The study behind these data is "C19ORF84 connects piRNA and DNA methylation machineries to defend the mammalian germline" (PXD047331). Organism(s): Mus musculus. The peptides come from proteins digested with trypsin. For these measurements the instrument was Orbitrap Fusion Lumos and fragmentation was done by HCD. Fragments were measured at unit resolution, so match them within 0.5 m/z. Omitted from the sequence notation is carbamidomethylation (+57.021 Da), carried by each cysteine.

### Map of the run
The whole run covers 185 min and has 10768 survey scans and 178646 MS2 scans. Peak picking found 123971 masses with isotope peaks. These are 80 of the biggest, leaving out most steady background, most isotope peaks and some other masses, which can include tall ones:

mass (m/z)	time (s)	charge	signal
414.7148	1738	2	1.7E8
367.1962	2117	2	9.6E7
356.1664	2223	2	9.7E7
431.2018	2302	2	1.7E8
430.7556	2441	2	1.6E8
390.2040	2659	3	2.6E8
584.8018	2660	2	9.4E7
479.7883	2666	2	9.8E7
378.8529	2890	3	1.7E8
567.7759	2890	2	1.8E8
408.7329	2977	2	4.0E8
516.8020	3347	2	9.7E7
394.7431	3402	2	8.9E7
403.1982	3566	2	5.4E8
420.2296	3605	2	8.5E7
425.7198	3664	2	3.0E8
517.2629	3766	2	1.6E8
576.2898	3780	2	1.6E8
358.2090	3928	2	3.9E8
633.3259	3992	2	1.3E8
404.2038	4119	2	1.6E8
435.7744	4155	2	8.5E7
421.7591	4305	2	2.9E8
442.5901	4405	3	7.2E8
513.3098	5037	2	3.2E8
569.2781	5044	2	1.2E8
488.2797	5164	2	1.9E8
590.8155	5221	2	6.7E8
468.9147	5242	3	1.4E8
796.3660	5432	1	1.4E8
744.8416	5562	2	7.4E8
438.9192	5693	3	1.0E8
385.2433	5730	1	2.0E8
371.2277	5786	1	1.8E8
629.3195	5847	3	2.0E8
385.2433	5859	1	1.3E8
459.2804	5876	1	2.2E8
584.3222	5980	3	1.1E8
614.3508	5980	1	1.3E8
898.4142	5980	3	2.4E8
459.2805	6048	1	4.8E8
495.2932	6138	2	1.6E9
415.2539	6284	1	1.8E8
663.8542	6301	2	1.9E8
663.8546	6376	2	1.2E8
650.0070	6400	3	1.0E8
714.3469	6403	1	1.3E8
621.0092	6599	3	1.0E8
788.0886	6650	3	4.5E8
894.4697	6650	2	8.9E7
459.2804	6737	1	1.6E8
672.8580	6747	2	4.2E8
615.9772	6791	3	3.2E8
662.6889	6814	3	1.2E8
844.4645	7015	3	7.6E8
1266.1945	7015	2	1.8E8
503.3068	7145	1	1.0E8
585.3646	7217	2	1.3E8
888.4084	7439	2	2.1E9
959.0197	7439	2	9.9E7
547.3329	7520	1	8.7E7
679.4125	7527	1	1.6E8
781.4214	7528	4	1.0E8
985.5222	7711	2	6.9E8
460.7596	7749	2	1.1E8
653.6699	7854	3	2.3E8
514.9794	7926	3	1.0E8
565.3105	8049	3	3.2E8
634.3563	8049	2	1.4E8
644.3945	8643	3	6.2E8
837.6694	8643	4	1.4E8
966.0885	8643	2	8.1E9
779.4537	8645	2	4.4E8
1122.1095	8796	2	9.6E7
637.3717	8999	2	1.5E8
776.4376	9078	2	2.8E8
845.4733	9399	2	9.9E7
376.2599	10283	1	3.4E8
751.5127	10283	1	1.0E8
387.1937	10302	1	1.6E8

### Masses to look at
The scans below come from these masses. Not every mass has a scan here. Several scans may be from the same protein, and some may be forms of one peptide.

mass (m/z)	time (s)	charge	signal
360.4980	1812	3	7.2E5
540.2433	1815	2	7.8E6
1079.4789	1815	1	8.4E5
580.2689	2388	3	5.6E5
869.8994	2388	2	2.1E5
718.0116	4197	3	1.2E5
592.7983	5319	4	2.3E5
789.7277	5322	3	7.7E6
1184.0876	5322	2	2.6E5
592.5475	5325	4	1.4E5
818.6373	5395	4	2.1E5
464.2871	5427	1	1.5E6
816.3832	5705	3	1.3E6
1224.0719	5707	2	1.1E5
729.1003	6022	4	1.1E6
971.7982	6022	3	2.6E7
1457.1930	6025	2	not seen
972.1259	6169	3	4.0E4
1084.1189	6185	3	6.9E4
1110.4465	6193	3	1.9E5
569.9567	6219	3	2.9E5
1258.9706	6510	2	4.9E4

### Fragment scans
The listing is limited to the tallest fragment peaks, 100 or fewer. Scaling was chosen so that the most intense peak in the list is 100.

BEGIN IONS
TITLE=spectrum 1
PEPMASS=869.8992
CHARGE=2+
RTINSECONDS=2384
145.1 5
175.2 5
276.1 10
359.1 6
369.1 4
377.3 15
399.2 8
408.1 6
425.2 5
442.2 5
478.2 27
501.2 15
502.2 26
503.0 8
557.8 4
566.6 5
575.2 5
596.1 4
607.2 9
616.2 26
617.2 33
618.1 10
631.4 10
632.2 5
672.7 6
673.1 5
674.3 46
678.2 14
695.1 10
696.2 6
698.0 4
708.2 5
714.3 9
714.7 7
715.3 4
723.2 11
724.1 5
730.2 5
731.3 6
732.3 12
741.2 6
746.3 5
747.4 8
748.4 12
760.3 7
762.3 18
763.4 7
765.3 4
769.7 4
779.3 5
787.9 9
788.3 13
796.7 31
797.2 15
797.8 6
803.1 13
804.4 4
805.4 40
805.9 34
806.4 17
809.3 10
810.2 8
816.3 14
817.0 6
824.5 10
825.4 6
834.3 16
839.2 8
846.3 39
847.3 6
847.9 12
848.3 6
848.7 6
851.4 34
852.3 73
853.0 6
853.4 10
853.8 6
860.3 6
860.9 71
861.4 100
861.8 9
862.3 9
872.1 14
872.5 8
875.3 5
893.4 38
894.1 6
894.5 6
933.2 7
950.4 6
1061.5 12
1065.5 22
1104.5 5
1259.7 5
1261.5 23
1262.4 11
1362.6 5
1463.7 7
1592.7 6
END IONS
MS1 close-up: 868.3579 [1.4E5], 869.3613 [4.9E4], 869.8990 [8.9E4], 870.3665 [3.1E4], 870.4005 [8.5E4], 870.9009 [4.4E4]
What each peak is: y2 +EK at 276.1, y3 +T at 377.3, y4 +T at 478.2, y5 +E at 607.2, y6 +A at 678.2, y7 +K at 806.4, y8 +S at 893.4, y10 +GD at 1065.5, b3 +RIE at 399.2, b5 +CD at 674.3, b6 +G at 731.3, b7 +D at 846.3, b8 +S at 933.2, b9 +K at 1061.5, b11 +AE at 1261.5, b11++ at 631.4, b12 +T at 1362.6, b13 +T at 1463.7, b13++ at 732.3, b14 +E at 1592.7, b14++ at 796.7, y3-H2O at 359.1, b6-NH3 at 714.3, a10 at 1104.5, parent-H2O++ at 861.4, b7 M+1 at 847.3, b11 M+1 at 1262.4
Peptide: RIECDGDSKAETTEK
How sure: 99%
Close rivals: nothing close

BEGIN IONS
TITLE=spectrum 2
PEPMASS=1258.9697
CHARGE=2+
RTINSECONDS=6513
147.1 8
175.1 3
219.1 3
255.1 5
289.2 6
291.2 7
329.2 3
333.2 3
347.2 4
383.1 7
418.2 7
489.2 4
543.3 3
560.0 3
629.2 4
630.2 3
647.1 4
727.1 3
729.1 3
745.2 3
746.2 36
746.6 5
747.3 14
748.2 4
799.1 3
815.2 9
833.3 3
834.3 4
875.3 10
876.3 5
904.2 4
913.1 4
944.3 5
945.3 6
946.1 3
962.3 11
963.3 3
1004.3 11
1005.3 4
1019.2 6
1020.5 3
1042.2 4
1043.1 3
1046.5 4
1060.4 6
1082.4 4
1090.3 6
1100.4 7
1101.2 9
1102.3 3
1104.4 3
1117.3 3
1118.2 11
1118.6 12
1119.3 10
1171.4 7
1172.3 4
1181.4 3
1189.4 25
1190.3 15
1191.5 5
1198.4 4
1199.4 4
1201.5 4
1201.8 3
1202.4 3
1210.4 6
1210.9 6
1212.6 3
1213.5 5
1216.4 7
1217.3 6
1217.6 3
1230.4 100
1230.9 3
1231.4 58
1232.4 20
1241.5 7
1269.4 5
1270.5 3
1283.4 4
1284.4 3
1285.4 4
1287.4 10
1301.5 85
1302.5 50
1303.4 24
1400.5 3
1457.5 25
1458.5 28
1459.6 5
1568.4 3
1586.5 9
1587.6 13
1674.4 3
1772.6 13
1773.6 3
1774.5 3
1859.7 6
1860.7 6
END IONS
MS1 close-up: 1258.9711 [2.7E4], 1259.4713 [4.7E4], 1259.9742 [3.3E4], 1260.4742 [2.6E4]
What each peak is: y1 +R at 175.1, y3 +EN at 418.2, y4 +A at 489.2, y6 +PC at 746.2, y7 +E at 875.3, y8 +E at 1004.3, y10 +PE at 1230.4, y11 +A at 1301.5, y12 +V at 1400.5, y13 +G at 1457.5, y14 +E at 1586.5, y15 +W at 1772.6, y16 +S at 1859.7, b6 at 745.2, b9 +WEG at 1117.3, b10 +V at 1216.4, b11 +A at 1287.4, y10-NH3 at 1213.5, y11-H2O at 1283.4, b5-H3PO4 at 560.0, b6-H3PO4 at 647.1, b6-H2O at 727.1, b7-H3PO4 at 833.3, b7-H2O at 913.1, b8-H3PO4 at 962.3, b8-H2O at 1042.2, b9-H3PO4 at 1019.2, b10-H3PO4 at 1118.2, b10-H2O at 1198.4, b11-H3PO4 at 1189.4, b11-H2O at 1269.4, y7 M+1 at 876.3, b8-H3PO4 M+1 at 963.3, y8 M+1 at 1005.3, b11-H3PO4 M+1 at 1190.3, b10 M+1 at 1217.3, b11-H2O M+1 at 1270.5, y11 M+1 at 1302.5, y13 M+1 at 1458.5, y15 M+1 at 1773.6, y16 M+1 at 1860.7
Peptide: CSDS[Phospho]QSWEGVAPEEEPCAENR
How sure: 60%
Close rivals: CS[Phospho]DSQSWEGVAPEEEPCAENR - 35%

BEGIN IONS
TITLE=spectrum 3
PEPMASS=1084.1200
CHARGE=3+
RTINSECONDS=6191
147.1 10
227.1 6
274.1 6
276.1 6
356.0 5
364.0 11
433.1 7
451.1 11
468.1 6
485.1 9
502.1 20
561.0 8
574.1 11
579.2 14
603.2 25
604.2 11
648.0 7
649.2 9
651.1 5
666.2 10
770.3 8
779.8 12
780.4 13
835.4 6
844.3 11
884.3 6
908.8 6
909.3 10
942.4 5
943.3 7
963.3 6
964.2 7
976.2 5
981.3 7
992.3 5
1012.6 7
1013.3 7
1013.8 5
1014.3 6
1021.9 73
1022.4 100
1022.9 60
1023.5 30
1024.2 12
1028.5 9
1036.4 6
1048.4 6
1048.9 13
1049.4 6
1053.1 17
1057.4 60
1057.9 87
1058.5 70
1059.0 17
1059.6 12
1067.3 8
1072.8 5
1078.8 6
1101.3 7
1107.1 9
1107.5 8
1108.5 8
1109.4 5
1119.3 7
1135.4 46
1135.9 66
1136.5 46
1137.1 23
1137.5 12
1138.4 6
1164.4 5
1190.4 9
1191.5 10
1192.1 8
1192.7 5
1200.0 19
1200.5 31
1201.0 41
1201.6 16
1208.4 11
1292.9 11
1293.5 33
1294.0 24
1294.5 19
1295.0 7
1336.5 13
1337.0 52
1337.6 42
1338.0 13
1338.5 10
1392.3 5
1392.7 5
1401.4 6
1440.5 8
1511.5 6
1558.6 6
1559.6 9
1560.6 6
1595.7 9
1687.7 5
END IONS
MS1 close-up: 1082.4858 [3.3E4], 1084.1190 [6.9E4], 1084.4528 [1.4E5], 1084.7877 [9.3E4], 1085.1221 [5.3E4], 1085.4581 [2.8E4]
What each peak is: y1 +K at 147.1, y2 +E at 276.1, y4 +PE at 502.1, y5 +T at 603.2, y9 at 1101.3, y13 at 1558.6, y13++ at 779.8, y14 +E at 1687.7, y14++ at 844.3, y15++ +E at 909.3, y17++ +PE at 1022.4, y18++ +A at 1057.9, y19++ +V at 1107.1, y20++ +G at 1135.9, y21++ +E at 1200.5, y22++ +W at 1293.5, y23++ +S at 1337.0, b5 at 579.2, b6 +S at 666.2, b8 +WE at 981.3, b11 +GVA at 1208.4, y4-NH3 at 485.1, y18-H2O++ at 1048.4, b5-H2O at 561.0, b6-H2O at 648.0, b8-H2O at 963.3, b10-H2O at 1119.3, b11-H2O at 1190.4, b6-NH3 or y16+++ at 649.2, y5 M+1 at 604.2
Peptide: CSDSQ[Deamidated]SWEGVAPEEEPCAENRLDTPEEK
How sure: 30%
Close rivals: nothing close

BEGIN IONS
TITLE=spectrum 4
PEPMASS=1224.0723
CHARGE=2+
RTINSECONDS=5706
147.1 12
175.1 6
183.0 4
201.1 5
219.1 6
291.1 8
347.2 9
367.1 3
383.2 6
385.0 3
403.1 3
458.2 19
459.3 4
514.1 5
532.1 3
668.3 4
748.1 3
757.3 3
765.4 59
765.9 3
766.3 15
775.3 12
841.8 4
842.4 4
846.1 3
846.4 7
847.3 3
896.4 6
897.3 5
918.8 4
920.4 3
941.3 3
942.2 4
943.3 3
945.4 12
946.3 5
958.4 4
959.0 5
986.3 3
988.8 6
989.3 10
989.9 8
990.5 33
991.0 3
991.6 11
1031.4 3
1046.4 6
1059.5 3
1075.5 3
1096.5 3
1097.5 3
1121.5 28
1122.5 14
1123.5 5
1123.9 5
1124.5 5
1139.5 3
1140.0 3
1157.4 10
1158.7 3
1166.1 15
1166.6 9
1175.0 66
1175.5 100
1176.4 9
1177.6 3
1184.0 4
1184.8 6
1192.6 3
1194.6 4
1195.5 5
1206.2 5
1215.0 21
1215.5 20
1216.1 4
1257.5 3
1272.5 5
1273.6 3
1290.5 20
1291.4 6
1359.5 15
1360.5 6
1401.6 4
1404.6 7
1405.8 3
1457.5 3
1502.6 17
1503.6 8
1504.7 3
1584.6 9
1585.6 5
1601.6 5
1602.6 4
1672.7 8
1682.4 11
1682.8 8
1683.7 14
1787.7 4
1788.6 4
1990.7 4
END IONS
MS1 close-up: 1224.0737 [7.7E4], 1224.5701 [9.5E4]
What each peak is: y1 +R at 175.1, y4 +PSV at 458.2, y6 +PL at 668.3, y7 +P at 765.4, y9 +PQ at 990.5, y12 +EDS[Phospho] at 1401.6, y13 +T at 1502.6, y14 +V at 1601.6, y15 +A at 1672.7, y16 +D at 1787.7, y17++ +K at 958.4, b2 +AE at 201.1, b4 +TT at 403.1, b5 +E at 532.1, b7 +KD at 775.3, b8 +A at 846.4, b9 +V at 945.4, b10 +T at 1046.4, b12 +ED at 1290.5, b13 +S[Phospho] at 1457.5, b15 +PQ at 1682.4, y10-H3PO4 at 1059.5, y13-H3PO4 at 1404.6, b2-H2O at 183.0, b4-H2O at 385.0, b5-H2O at 514.1, b7-H2O at 757.3, b13-H3PO4 at 1359.5, b15-H3PO4 at 1584.6, y10 or b11-H2O at 1157.4, parent-H3PO4++ at 1175.0, parent-H2O++ at 1215.0, y4 M+1 at 459.3, b8 M+1 at 847.3, b9 M+1 at 946.3, b12 M+1 at 1291.4, b13-H3PO4 M+1 at 1360.5, y13-H3PO4 M+1 at 1405.8, b15-H3PO4 M+1 at 1585.6, y14 M+1 at 1602.6, y16 M+1 at 1788.6
Peptide: AETTEKDAVTEDS[Phospho]PQPPLPSVR
How sure: 99%
Close rivals: nothing close

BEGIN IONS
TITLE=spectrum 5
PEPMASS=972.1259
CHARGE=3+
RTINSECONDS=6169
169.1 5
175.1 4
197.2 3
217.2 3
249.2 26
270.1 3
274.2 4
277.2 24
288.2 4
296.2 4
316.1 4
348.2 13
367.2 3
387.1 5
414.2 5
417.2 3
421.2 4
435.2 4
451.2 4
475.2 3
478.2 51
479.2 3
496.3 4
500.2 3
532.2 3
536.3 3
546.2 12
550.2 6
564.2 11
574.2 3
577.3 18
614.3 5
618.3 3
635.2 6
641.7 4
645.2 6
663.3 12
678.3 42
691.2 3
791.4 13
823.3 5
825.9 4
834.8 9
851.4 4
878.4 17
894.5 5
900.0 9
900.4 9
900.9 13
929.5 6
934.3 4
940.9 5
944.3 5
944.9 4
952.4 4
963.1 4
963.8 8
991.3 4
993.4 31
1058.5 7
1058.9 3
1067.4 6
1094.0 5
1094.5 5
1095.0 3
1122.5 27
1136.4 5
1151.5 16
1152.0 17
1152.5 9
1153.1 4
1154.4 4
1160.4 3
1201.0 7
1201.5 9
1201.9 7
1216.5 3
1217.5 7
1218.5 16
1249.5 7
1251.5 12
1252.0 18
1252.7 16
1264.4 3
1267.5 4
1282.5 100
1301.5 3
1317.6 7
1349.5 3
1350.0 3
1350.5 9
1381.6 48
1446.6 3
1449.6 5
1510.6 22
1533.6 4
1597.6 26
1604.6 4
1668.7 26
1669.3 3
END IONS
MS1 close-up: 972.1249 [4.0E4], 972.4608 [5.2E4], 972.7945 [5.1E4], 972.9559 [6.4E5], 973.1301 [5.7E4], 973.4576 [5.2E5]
What each peak is: none made
Peptide: unidentified

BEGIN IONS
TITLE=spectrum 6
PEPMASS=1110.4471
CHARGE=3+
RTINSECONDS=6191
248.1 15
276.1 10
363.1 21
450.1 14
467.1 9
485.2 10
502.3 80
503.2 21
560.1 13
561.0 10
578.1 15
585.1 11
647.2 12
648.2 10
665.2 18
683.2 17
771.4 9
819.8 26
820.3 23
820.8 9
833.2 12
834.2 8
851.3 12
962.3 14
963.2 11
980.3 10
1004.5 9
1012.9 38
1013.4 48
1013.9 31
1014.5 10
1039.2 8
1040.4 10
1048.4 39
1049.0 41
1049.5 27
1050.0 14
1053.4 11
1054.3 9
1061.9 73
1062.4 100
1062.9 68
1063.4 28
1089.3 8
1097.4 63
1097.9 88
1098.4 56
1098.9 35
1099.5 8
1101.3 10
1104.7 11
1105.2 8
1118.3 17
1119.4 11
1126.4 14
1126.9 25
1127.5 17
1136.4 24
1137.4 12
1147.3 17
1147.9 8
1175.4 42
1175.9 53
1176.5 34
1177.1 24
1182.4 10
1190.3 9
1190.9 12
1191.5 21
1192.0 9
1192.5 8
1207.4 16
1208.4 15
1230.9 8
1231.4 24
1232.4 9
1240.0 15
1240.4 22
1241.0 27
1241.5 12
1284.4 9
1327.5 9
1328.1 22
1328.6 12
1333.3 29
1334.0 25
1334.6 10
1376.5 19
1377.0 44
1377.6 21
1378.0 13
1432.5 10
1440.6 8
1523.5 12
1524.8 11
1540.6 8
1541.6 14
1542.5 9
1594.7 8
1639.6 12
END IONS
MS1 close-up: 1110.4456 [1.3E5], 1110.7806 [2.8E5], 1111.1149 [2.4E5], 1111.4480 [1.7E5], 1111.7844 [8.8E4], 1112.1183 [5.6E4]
What each peak is: y2 +EK at 276.1, y4 +PE at 502.3, y5 +T[Phospho] at 683.2, y16++ at 1013.4, y17++ +P at 1062.4, y18++ +A at 1097.9, y19++ +V at 1147.3, y20++ +G at 1175.9, y21++ +E at 1240.0, y22++ +W at 1333.3, y23++ +S at 1377.0, y24++ +Q at 1440.6, b2 +CS at 248.1, b3 +D at 363.1, b4 +S at 450.1, b5 +Q at 578.1, b6 +S at 665.2, b7 +W at 851.3, b8 +E at 980.3, b10 +GV at 1136.4, b11 +A at 1207.4, y13-H3PO4 at 1540.6, y18-H3PO4++ at 1048.4, b5-H2O at 560.1, b6-H2O at 647.2, b7-H2O at 833.2, b8-H2O at 962.3, y4-NH3 or y8-H3PO4++ at 485.2, y12 or y26++ at 1541.6, parent-H2O+++ at 1104.7, y4 M+1 at 503.2, b8-H2O M+1 at 963.2, b10 M+1 at 1137.4, b11 M+1 at 1208.4
Peptide: CSDSQSWEGVAPEEEPCAENRLDT[Phospho]PEEK
How sure: 98%
Close rivals: nothing close

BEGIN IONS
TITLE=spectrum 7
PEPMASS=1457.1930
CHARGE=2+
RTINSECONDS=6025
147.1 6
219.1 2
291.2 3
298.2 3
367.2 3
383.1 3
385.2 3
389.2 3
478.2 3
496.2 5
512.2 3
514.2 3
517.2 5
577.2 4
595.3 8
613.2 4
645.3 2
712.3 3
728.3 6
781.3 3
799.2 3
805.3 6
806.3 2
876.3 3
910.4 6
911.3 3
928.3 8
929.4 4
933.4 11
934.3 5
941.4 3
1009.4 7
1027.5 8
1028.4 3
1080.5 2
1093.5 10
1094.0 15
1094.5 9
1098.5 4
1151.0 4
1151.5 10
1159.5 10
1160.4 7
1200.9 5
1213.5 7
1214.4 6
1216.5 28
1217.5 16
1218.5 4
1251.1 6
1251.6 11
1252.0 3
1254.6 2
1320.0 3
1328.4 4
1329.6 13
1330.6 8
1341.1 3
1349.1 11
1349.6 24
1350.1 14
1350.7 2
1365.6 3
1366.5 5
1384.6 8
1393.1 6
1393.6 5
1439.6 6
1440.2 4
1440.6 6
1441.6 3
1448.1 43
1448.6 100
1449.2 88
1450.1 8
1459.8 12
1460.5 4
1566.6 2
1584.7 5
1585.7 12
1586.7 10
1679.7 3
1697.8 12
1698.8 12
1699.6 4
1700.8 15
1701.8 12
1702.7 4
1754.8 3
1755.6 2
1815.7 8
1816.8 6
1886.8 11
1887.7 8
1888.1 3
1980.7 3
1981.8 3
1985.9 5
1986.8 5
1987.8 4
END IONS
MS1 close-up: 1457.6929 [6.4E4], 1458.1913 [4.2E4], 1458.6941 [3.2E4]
What each peak is: y1 +K at 147.1, y3 +LE at 389.2, y4 +Q at 517.2, y5 +Q at 645.3, y6 +C at 805.3, y7 +A at 876.3, y8 +G at 933.4, y10 +PE at 1159.5, y11 +G at 1216.5, y12 +L at 1329.6, y14 +KQ at 1585.7, y15 +D at 1700.8, y16 +D at 1815.7, y17 +A at 1886.8, y18 +V at 1985.9, y20++ +AE at 1094.0, y21++ +D at 1151.5, y23++ +TV at 1251.1, y25++ +PV at 1349.6, b5 at 514.2, b6 +V at 613.2, b7 +D at 728.3, b8 +A at 799.2, b9 +E at 928.3, b10 +V at 1027.5, b11 +A at 1098.5, b12 +D at 1213.5, b13 +D at 1328.4, b15 +KQ at 1584.7, b16 +L at 1697.8, b17 +G at 1754.8, b5-H2O at 496.2, b6-H2O at 595.3, b8-H2O at 781.3, b9-H2O at 910.4, b10-H2O at 1009.4, b11-H2O at 1080.5, b15-H2O at 1566.6, b16-H2O at 1679.7, a4 at 385.2, parent-H2O++ at 1448.6, y6 M+1 at 806.3, b9 M+1 at 929.4, y8 M+1 at 934.3, b10 M+1 at 1028.4, y10 M+1 at 1160.4, b12 M+1 at 1214.4, y11 M+1 at 1217.5, y12 M+1 at 1330.6, y14 M+1 at 1586.7, b16 M+1 at 1698.8, y15 M+1 at 1701.8, b17 M+1 at 1755.6, y16 M+1 at 1816.8, y17 M+1 at 1887.7, y18 M+1 at 1986.8
Peptide: ESPVTVDAEVADDKQLGPEGACQQLEK
How sure: 99%
Close rivals: nothing close

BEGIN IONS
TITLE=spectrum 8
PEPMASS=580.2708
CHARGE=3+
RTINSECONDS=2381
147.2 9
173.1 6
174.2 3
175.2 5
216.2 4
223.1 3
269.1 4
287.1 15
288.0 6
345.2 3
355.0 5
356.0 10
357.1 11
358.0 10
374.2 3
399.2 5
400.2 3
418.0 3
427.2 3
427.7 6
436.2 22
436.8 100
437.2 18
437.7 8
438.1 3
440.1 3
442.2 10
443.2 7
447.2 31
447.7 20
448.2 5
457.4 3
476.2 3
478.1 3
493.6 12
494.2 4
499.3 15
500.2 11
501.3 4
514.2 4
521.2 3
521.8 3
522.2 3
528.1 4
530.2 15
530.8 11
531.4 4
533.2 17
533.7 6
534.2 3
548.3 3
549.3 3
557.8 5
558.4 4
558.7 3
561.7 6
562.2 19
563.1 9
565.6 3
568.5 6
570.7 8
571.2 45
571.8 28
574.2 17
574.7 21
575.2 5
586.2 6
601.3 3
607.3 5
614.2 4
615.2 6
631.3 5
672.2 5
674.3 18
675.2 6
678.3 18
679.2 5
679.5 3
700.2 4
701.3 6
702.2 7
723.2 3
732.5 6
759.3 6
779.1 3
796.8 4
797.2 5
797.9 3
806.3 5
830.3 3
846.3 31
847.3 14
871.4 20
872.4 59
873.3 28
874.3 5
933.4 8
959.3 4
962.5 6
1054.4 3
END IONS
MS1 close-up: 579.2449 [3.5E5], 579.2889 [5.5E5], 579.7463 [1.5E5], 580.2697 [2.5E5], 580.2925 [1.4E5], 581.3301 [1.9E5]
Same neutral mass as scan 1, in a different charge state and at about the same time. The peaks in common include scan 1's b3, b5, b7, b8, y4, y5, y6 and y7.
What each peak is: y1 +K at 147.2, y4 +TTE at 478.1, y5 +E at 607.3, y6 +A at 678.3, y7 +K at 806.3, y8++ +S at 447.2, y10++ +GD at 533.2, y10+++ at 356.0, b3 +RIE at 399.2, b5 +CD at 674.3, b7 +GD at 846.3, b8 +S at 933.4, parent-H2O+++ at 574.2, b5 M+1 at 675.2, y6 M+1 at 679.2, b7 M+1 at 847.3
Peptide: RIECDGDSKAETTEK
How sure: 99%
Close rivals: nothing close

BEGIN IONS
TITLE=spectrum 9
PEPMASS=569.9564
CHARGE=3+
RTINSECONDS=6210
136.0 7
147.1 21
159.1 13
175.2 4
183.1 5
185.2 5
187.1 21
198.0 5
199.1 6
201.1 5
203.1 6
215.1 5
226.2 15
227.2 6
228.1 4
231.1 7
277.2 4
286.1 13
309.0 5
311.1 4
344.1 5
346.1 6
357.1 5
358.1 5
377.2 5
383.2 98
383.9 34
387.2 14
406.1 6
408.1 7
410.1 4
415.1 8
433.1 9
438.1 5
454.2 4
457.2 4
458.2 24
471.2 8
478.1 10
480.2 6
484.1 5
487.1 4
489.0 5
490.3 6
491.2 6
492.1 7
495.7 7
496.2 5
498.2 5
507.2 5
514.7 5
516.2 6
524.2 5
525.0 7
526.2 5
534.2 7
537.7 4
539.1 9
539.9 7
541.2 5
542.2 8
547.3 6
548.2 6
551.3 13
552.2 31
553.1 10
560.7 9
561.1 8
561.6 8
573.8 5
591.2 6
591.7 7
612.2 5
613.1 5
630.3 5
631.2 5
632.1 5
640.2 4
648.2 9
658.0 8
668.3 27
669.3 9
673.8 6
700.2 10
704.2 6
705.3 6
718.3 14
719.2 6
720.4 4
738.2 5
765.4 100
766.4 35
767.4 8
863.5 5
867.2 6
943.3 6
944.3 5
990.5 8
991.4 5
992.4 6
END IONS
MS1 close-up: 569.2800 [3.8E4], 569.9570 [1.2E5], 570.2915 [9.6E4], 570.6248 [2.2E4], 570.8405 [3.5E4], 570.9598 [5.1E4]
Against scan 4, the neutral mass is about 739.28 Da lighter. Recurring here: scan 4's y4, y6, y7 and y9. Shifted by that mass: scan 4's b13 to 718.3 (b7 here), b15 to 943.3 (b9 here).
What each peak is: y4 at 458.2, y6 +PL at 668.3, y7 +P at 765.4, y7++ at 383.2, y9 +PQ at 990.5, y9++ at 495.7, y10++ +S at 539.1, b2 +DA at 187.1, b3 +V at 286.1, b4 +T at 387.2, b5 +E at 516.2, b6 +D at 631.2, b7 +S at 718.3, b9 +PQ at 943.3, b5-H2O at 498.2, b7-H2O at 700.2, a2 at 159.1, b11-H2O++ or b11-NH3++ at 560.7, y6 M+1 at 669.3, b7 M+1 at 719.2, y7 M+1 at 766.4, b9 M+1 at 944.3, y9 M+1 at 991.4
Peptide: DAVTEDSPQPPLPSVR
How sure: 99%
Close rivals: nothing close

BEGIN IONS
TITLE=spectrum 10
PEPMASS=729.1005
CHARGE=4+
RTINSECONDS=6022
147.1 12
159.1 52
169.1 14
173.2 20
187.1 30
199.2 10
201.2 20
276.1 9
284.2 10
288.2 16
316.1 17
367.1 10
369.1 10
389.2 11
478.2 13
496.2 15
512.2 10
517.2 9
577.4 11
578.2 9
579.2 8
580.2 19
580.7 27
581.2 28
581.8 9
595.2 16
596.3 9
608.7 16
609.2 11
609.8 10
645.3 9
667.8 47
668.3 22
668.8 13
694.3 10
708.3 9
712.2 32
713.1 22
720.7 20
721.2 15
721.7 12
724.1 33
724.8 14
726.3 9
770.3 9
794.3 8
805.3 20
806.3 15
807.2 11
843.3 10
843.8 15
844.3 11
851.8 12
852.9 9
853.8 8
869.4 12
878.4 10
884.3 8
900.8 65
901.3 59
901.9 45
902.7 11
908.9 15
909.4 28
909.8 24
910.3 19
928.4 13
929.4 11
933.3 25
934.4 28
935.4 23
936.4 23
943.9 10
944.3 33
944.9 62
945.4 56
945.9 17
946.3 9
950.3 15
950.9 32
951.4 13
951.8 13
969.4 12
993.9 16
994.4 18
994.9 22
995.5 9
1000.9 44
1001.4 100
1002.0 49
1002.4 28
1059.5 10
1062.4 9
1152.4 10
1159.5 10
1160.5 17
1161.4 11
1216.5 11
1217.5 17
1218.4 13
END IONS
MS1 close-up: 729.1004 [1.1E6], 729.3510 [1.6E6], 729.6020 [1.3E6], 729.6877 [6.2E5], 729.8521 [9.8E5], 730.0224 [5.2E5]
Same neutral mass as scan 7, at another charge and at about the same time. The peaks in common include scan 7's y1, y3, y4, y5, y6, y8, y10 and y11.
What each peak is: y1 +K at 147.1, y2 +E at 276.1, y3 +L at 389.2, y4 +Q at 517.2, y5 +Q at 645.3, y6 +C at 805.3, y8 +GA at 933.3, y9 +E at 1062.4, y10 +P at 1159.5, y11 +G at 1216.5, y17++ at 944.3, b9 at 928.4, parent-H2O++++ at 724.8
Peptide: ESPVTVDAEVADDKQLGPEGACQQLEK
How sure: 90%
Close rivals: nothing close

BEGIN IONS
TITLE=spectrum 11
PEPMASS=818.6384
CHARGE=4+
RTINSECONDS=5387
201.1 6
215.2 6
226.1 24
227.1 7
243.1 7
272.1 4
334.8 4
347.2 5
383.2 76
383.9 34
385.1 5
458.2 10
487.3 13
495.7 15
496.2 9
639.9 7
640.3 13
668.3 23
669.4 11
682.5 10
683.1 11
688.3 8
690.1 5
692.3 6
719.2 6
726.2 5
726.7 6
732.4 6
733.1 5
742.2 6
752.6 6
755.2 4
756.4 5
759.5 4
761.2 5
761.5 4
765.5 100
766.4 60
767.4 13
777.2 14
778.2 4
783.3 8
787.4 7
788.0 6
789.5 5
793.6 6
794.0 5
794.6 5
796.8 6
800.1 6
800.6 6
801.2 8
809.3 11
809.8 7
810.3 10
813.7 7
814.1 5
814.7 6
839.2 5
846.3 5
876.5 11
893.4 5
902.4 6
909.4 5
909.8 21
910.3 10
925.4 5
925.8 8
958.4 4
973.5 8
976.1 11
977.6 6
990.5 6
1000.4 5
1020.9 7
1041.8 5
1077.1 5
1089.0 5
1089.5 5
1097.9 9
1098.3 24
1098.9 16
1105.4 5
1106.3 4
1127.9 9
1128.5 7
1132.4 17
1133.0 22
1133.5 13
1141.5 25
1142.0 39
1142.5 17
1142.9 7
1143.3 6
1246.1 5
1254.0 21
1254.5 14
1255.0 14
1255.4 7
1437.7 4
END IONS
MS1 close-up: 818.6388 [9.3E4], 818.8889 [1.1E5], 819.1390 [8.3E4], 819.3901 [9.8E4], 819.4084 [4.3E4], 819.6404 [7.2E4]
Against scan 9, this peptide measures about 1563.68 Da heavier. The peaks in common include that scan's y4, y6, y7, y7++, y9 and y9++.
What each peak is: y4 at 458.2, y6 +PL at 668.3, y7 +P at 765.5, y7++ at 383.2, y8 +Q at 893.4, y9 +P at 990.5, y9++ at 495.7, y15++ at 796.8, b2 +IE at 243.1, b6 at 690.1, b7 +S at 777.2, b10 +KAE at 1105.4, b17++ at 925.8, b18++ +T at 976.1, b20++ +ED at 1098.3, b21++ +S at 1142.0, b23++ +PQ at 1254.0, b9-H2O at 958.4, b21-H2O++ at 1132.4, a2 at 215.2, y6 M+1 at 669.4, y7 M+1 at 766.4, b7 M+1 at 778.2
Peptide: IECDGDSKAETTEKDAVTEDSPQPPLPSVR
How sure: 99%
Close rivals: nothing close

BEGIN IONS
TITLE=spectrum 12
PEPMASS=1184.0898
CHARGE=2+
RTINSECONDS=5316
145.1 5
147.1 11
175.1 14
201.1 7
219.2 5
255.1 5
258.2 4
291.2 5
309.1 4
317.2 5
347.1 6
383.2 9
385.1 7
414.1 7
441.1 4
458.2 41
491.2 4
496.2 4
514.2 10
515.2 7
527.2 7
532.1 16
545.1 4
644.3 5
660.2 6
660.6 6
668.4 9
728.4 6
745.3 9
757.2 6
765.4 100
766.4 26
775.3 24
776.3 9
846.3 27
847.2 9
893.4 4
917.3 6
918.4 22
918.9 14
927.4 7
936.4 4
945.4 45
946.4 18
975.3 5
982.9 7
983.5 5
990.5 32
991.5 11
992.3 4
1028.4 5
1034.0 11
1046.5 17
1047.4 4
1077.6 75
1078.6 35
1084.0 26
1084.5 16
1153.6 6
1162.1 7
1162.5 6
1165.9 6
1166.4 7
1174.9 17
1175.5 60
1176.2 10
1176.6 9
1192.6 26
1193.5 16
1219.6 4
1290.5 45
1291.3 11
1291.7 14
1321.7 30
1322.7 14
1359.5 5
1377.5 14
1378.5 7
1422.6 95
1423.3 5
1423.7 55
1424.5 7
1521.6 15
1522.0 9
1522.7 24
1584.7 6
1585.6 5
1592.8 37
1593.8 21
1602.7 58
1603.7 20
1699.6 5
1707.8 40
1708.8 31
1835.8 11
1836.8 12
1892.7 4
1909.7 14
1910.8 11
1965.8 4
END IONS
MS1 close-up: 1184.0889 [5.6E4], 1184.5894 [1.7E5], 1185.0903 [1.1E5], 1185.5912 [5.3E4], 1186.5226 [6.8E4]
Relative to scan 4, the neutral mass is about 79.97 Da lighter. The peaks in common include that scan's b9, b10, b12, y1, y4, y6, y7 and y9. Moved by the same mass: that scan's b13 to 1377.5, b15 to 1602.7, y12 to 1321.7, y13 to 1422.6, y14 to 1521.6.
What each peak is: y1 +R at 175.1, y4 +PSV at 458.2, y6 +PL at 668.4, y7 +P at 765.4, y8 +Q at 893.4, y9 +P at 990.5, y10 +S at 1077.6, y11 +D at 1192.6, y12 +E at 1321.7, y13 +T at 1422.6, y14 +V at 1521.6, y15 +A at 1592.8, y16 +D at 1707.8, y17 +K at 1835.8, y17++ at 918.4, y18++ +E at 982.9, y19++ +T at 1034.0, y20++ +T at 1084.0, b2 +AE at 201.1, b5 +TTE at 532.1, b6 +K at 660.2, b7 +D at 775.3, b8 +A at 846.3, b9 +V at 945.4, b10 +T at 1046.5, b12 +ED at 1290.5, b13 +S at 1377.5, b15 +PQ at 1602.7, b16 +P at 1699.6, b18 +PL at 1909.7, y4-NH3 at 441.1, b4-H2O at 385.1, b5-H2O at 514.2, b7-H2O at 757.2, b9-H2O at 927.4, b10-H2O at 1028.4, b13-H2O at 1359.5, b15-H2O at 1584.7, b18-NH3 at 1892.7, a9 at 917.3, parent-H2O++ at 1174.9, y7 M+1 at 766.4, b7 M+1 at 776.3, b8 M+1 at 847.2, b9 M+1 at 946.4, y9 M+1 at 991.5, b10 M+1 at 1047.4, y10 M+1 at 1078.6, y11 M+1 at 1193.5, y12 M+1 at 1322.7, b13 M+1 at 1378.5, y15 M+1 at 1593.8, b15 M+1 at 1603.7, y16 M+1 at 1708.8, y17 M+1 at 1836.8, b18 M+1 at 1910.8
Peptide: AETTEKDAVTEDSPQPPLPSVR
How sure: 99%
Close rivals: nothing close

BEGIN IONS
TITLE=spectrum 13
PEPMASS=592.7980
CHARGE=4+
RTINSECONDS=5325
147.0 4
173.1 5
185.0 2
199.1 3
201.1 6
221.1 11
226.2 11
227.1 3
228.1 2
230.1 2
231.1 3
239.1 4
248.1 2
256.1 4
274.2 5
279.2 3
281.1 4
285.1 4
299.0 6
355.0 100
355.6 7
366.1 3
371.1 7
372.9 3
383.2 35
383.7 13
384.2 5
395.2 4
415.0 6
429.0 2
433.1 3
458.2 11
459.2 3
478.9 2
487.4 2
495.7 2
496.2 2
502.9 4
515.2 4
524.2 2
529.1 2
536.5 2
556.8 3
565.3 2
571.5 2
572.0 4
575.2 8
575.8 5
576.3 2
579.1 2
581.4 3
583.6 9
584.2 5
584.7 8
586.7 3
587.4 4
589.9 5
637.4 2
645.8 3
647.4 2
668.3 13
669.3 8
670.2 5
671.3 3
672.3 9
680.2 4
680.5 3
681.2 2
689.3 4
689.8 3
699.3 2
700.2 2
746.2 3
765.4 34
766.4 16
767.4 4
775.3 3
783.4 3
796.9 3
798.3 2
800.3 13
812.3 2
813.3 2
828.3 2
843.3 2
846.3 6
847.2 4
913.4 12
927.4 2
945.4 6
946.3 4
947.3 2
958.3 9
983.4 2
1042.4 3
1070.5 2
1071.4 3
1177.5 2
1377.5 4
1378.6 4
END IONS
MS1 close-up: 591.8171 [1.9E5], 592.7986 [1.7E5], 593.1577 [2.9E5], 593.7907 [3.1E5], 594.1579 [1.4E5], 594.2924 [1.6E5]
What each peak is: y4 at 458.2, y6 +PL at 668.3, y7 +P at 765.4, y7++ at 383.2, y15++ at 796.9, b2 +AE at 201.1, b7 at 775.3, b8 +A at 846.3, b9 +V at 945.4, b12++ +TED at 645.8, b13 +S at 1377.5, b8-H2O at 828.3, b9-H2O at 927.4, a2 at 173.1, y4 M+1 at 459.2, y7 M+1 at 766.4, b8 M+1 at 847.2, b9 M+1 at 946.3
Peptide: AETTEKDAVTEDSPQPPLPSVR via the M+1 peak
How sure: 99%
Close rivals: nothing close

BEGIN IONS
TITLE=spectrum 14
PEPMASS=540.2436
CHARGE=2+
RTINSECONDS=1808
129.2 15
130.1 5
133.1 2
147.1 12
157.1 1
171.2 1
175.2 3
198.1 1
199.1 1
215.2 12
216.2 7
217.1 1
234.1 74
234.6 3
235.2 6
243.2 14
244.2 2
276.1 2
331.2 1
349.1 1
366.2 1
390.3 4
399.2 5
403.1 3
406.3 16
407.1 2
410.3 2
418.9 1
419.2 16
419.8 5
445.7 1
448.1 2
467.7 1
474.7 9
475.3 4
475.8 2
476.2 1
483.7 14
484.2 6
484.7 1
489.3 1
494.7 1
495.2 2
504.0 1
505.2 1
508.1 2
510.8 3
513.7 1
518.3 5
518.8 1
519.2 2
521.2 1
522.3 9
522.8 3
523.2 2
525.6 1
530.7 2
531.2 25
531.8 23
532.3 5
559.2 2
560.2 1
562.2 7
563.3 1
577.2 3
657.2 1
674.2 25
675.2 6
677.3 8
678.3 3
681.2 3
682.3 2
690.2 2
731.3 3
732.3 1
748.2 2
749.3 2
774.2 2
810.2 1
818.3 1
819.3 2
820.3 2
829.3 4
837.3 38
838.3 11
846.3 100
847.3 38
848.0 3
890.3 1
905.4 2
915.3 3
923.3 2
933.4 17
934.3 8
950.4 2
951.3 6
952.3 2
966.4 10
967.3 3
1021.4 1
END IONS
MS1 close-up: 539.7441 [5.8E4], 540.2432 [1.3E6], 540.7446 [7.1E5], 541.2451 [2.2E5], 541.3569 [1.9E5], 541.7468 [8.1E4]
Compared with scan 1, this peptide measures about 659.31 Da lighter. Shared peaks include that scan's b3, b5, b6, b7 and b8. Moved by the same mass: that scan's y7 to 147.1 (y1 here), y8 to 234.1 (y2 here), y10 to 406.3 (y4 here).
What each peak is: y1 +K at 147.1, y2 +S at 234.1, y4 +GD at 406.3, y6 +CD at 681.2, b3 +RIE at 399.2, b4 +C at 559.2, b5 +D at 674.2, b6 +G at 731.3, b7 +D at 846.3, b8 +S at 933.4, b7-NH3 at 829.3, b8-H2O at 915.3, a1 at 129.2, y4 M+1 at 407.1, b5 M+1 at 675.2, b6 M+1 at 732.3, b7 M+1 at 847.3, b8 M+1 at 934.3
Peptide: RIECDGDSK
How sure: 99%
Close rivals: nothing close

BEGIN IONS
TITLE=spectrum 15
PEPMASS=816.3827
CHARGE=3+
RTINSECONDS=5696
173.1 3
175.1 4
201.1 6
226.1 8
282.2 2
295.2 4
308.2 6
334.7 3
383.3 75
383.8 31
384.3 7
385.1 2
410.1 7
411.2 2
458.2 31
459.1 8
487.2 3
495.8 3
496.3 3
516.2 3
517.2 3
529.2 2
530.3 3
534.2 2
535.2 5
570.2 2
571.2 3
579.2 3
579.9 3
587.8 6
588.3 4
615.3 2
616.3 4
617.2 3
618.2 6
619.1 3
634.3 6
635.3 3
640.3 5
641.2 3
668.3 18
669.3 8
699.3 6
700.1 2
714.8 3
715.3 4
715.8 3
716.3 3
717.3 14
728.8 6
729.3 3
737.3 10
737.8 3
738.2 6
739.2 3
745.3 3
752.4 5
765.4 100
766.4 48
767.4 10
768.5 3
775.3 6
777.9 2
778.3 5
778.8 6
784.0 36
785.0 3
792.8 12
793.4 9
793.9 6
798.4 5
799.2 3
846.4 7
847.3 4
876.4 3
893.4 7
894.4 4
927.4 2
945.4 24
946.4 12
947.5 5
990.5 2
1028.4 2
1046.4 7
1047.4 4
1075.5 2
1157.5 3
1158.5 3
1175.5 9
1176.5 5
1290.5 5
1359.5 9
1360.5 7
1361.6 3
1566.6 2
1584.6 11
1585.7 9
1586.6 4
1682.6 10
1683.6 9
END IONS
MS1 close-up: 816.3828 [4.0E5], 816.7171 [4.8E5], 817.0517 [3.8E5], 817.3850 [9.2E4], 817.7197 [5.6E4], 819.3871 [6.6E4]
The same neutral mass as scan 4, at another charge and at about the same time. Shared peaks include that scan's b10, b12, b15, y1, y4, y6, y7 and y9.
What each peak is: y1 +R at 175.1, y4 +PSV at 458.2, y6 +PL at 668.3, y6++ at 334.7, y7 +P at 765.4, y7++ at 383.3, y8 +Q at 893.4, y9 +P at 990.5, b2 +AE at 201.1, b7 at 775.3, b8 +A at 846.4, b9 +V at 945.4, b10 +T at 1046.4, b11 +E at 1175.5, b12 +D at 1290.5, b14++ +S[Phospho]P at 777.9, b15 +Q at 1682.6, y8-NH3 at 876.4, y10-H3PO4++ at 530.3, y11-H3PO4++ at 587.8, y20-H3PO4+++ at 717.3, b9-H2O at 927.4, b10-H2O at 1028.4, b13-H3PO4 at 1359.5, b14-H3PO4++ at 728.8, b15-H3PO4 at 1584.6, a2 at 173.1, b15-H3PO4++ or y21+++ at 792.8, parent-H3PO4+++ at 784.0, y4 M+1 at 459.1, y6 M+1 at 669.3, y7 M+1 at 766.4, b8 M+1 at 847.3, b10 M+1 at 1047.4, b11 M+1 at 1176.5, b13-H3PO4 M+1 at 1360.5, b15-H3PO4 M+1 at 1585.7, b15 M+1 at 1683.6
Peptide: AETTEKDAVTEDS[Phospho]PQPPLPSVR
How sure: 99%
Close rivals: nothing close

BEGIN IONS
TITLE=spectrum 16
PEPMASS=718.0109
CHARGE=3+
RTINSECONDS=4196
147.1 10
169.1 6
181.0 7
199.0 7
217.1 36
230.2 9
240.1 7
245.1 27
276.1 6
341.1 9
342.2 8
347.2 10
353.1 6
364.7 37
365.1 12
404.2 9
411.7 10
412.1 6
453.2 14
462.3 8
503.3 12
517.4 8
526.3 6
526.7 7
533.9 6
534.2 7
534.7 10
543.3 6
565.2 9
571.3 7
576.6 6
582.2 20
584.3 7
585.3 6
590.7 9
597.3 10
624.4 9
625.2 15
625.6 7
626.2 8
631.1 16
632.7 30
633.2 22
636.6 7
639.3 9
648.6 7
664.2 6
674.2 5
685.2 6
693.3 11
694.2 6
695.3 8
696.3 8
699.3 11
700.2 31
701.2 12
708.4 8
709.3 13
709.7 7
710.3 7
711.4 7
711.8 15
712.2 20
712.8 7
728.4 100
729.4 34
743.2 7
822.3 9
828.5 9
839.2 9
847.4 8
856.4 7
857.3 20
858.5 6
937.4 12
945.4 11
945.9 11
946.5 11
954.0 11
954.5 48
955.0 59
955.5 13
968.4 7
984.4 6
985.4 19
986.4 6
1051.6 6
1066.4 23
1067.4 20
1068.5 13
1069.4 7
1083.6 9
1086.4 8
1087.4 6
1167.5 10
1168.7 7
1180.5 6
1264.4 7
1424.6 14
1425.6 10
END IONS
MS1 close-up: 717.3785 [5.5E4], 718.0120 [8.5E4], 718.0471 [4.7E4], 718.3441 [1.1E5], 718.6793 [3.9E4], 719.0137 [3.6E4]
What each peak is: y1 +K at 147.1, y2 +E at 276.1, y3 +Q at 404.2, y4 +V at 503.3, y6 +PQ at 728.4, y6++ at 364.7, y7 +Q[Deamidated] at 857.3, y8 +Q at 985.4, y9 +T at 1086.4, y14++ at 856.4, y16++ +PV at 955.0, b2 +DE at 245.1, b5 +PVR at 597.3, b8 +PDQ at 937.4, b9 +E at 1066.4, b9++ at 533.9, b10 +T at 1167.5, b10++ at 584.3, b12 +QQ[Deamidated] at 1424.6, y6-NH3 at 711.4, y8-NH3 at 968.4, y9-H2O++ at 534.7, y14-H2O++ at 847.4, y16-H2O++ at 945.4, b11-H2O++ at 639.3, a2 at 217.1, parent-H2O+++ at 712.2, y6 M+1 at 729.4, y7 M+1 at 858.5, y8 M+1 at 986.4, b9 M+1 at 1067.4, y9 M+1 at 1087.4, b12 M+1 at 1425.6
Peptide: DEPVRPDQETQQ[Deamidated]PQVQEK
How sure: 85%
Close rivals: DEPVRPDQETQ[Deamidated]QPQVQEK - 10%

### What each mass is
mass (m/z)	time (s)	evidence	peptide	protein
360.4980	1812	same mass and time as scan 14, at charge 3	RIECDGDSK	Tp53bp1
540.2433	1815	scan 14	RIECDGDSK	Tp53bp1
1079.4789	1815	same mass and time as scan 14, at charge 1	RIECDGDSK	Tp53bp1
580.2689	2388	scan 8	RIECDGDSKAETTEK	Tp53bp1
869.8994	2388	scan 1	RIECDGDSKAETTEK	Tp53bp1
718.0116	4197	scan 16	DEPVRPDQETQQ[Deamidated]PQVQEK (site uncertain)	Tp53bp1
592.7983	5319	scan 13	AETTEKDAVTEDSPQPPLPSVR via the M+1 peak	Tp53bp1
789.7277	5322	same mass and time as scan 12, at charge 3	AETTEKDAVTEDSPQPPLPSVR	Tp53bp1
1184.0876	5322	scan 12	AETTEKDAVTEDSPQPPLPSVR	Tp53bp1
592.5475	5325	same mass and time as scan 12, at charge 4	AETTEKDAVTEDSPQPPLPSVR	Tp53bp1
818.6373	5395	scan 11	IECDGDSKAETTEKDAVTEDSPQPPLPSVR	Tp53bp1
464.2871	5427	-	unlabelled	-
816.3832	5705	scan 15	AETTEKDAVTEDS[Phospho]PQPPLPSVR	Tp53bp1
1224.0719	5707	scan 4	AETTEKDAVTEDS[Phospho]PQPPLPSVR	Tp53bp1
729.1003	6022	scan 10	ESPVTVDAEVADDKQLGPEGACQQLEK	Tp53bp1
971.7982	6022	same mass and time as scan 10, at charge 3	ESPVTVDAEVADDKQLGPEGACQQLEK	Tp53bp1
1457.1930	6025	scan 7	ESPVTVDAEVADDKQLGPEGACQQLEK	Tp53bp1
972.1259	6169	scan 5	unlabelled	-
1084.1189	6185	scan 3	CSDSQ[Deamidated]SWEGVAPEEEPCAENRLDTPEEK (only a guess)	Tp53bp1, if the peptide is right
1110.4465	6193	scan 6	CSDSQSWEGVAPEEEPCAENRLDT[Phospho]PEEK	Tp53bp1
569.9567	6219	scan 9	DAVTEDSPQPPLPSVR	Tp53bp1
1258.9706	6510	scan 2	CSDS[Phospho]QSWEGVAPEEEPCAENR (site uncertain)	Tp53bp1

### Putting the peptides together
- Scans 1, 2, 4, 6, 7, 8, 9, 10, 11, 12, 13, 14, 15 and 16: 9 peptides of TP53-binding protein 1 (Tp53bp1, P70399). These scans cover residues 773-876 of its 1969 residues. Scan 3 may belong here too.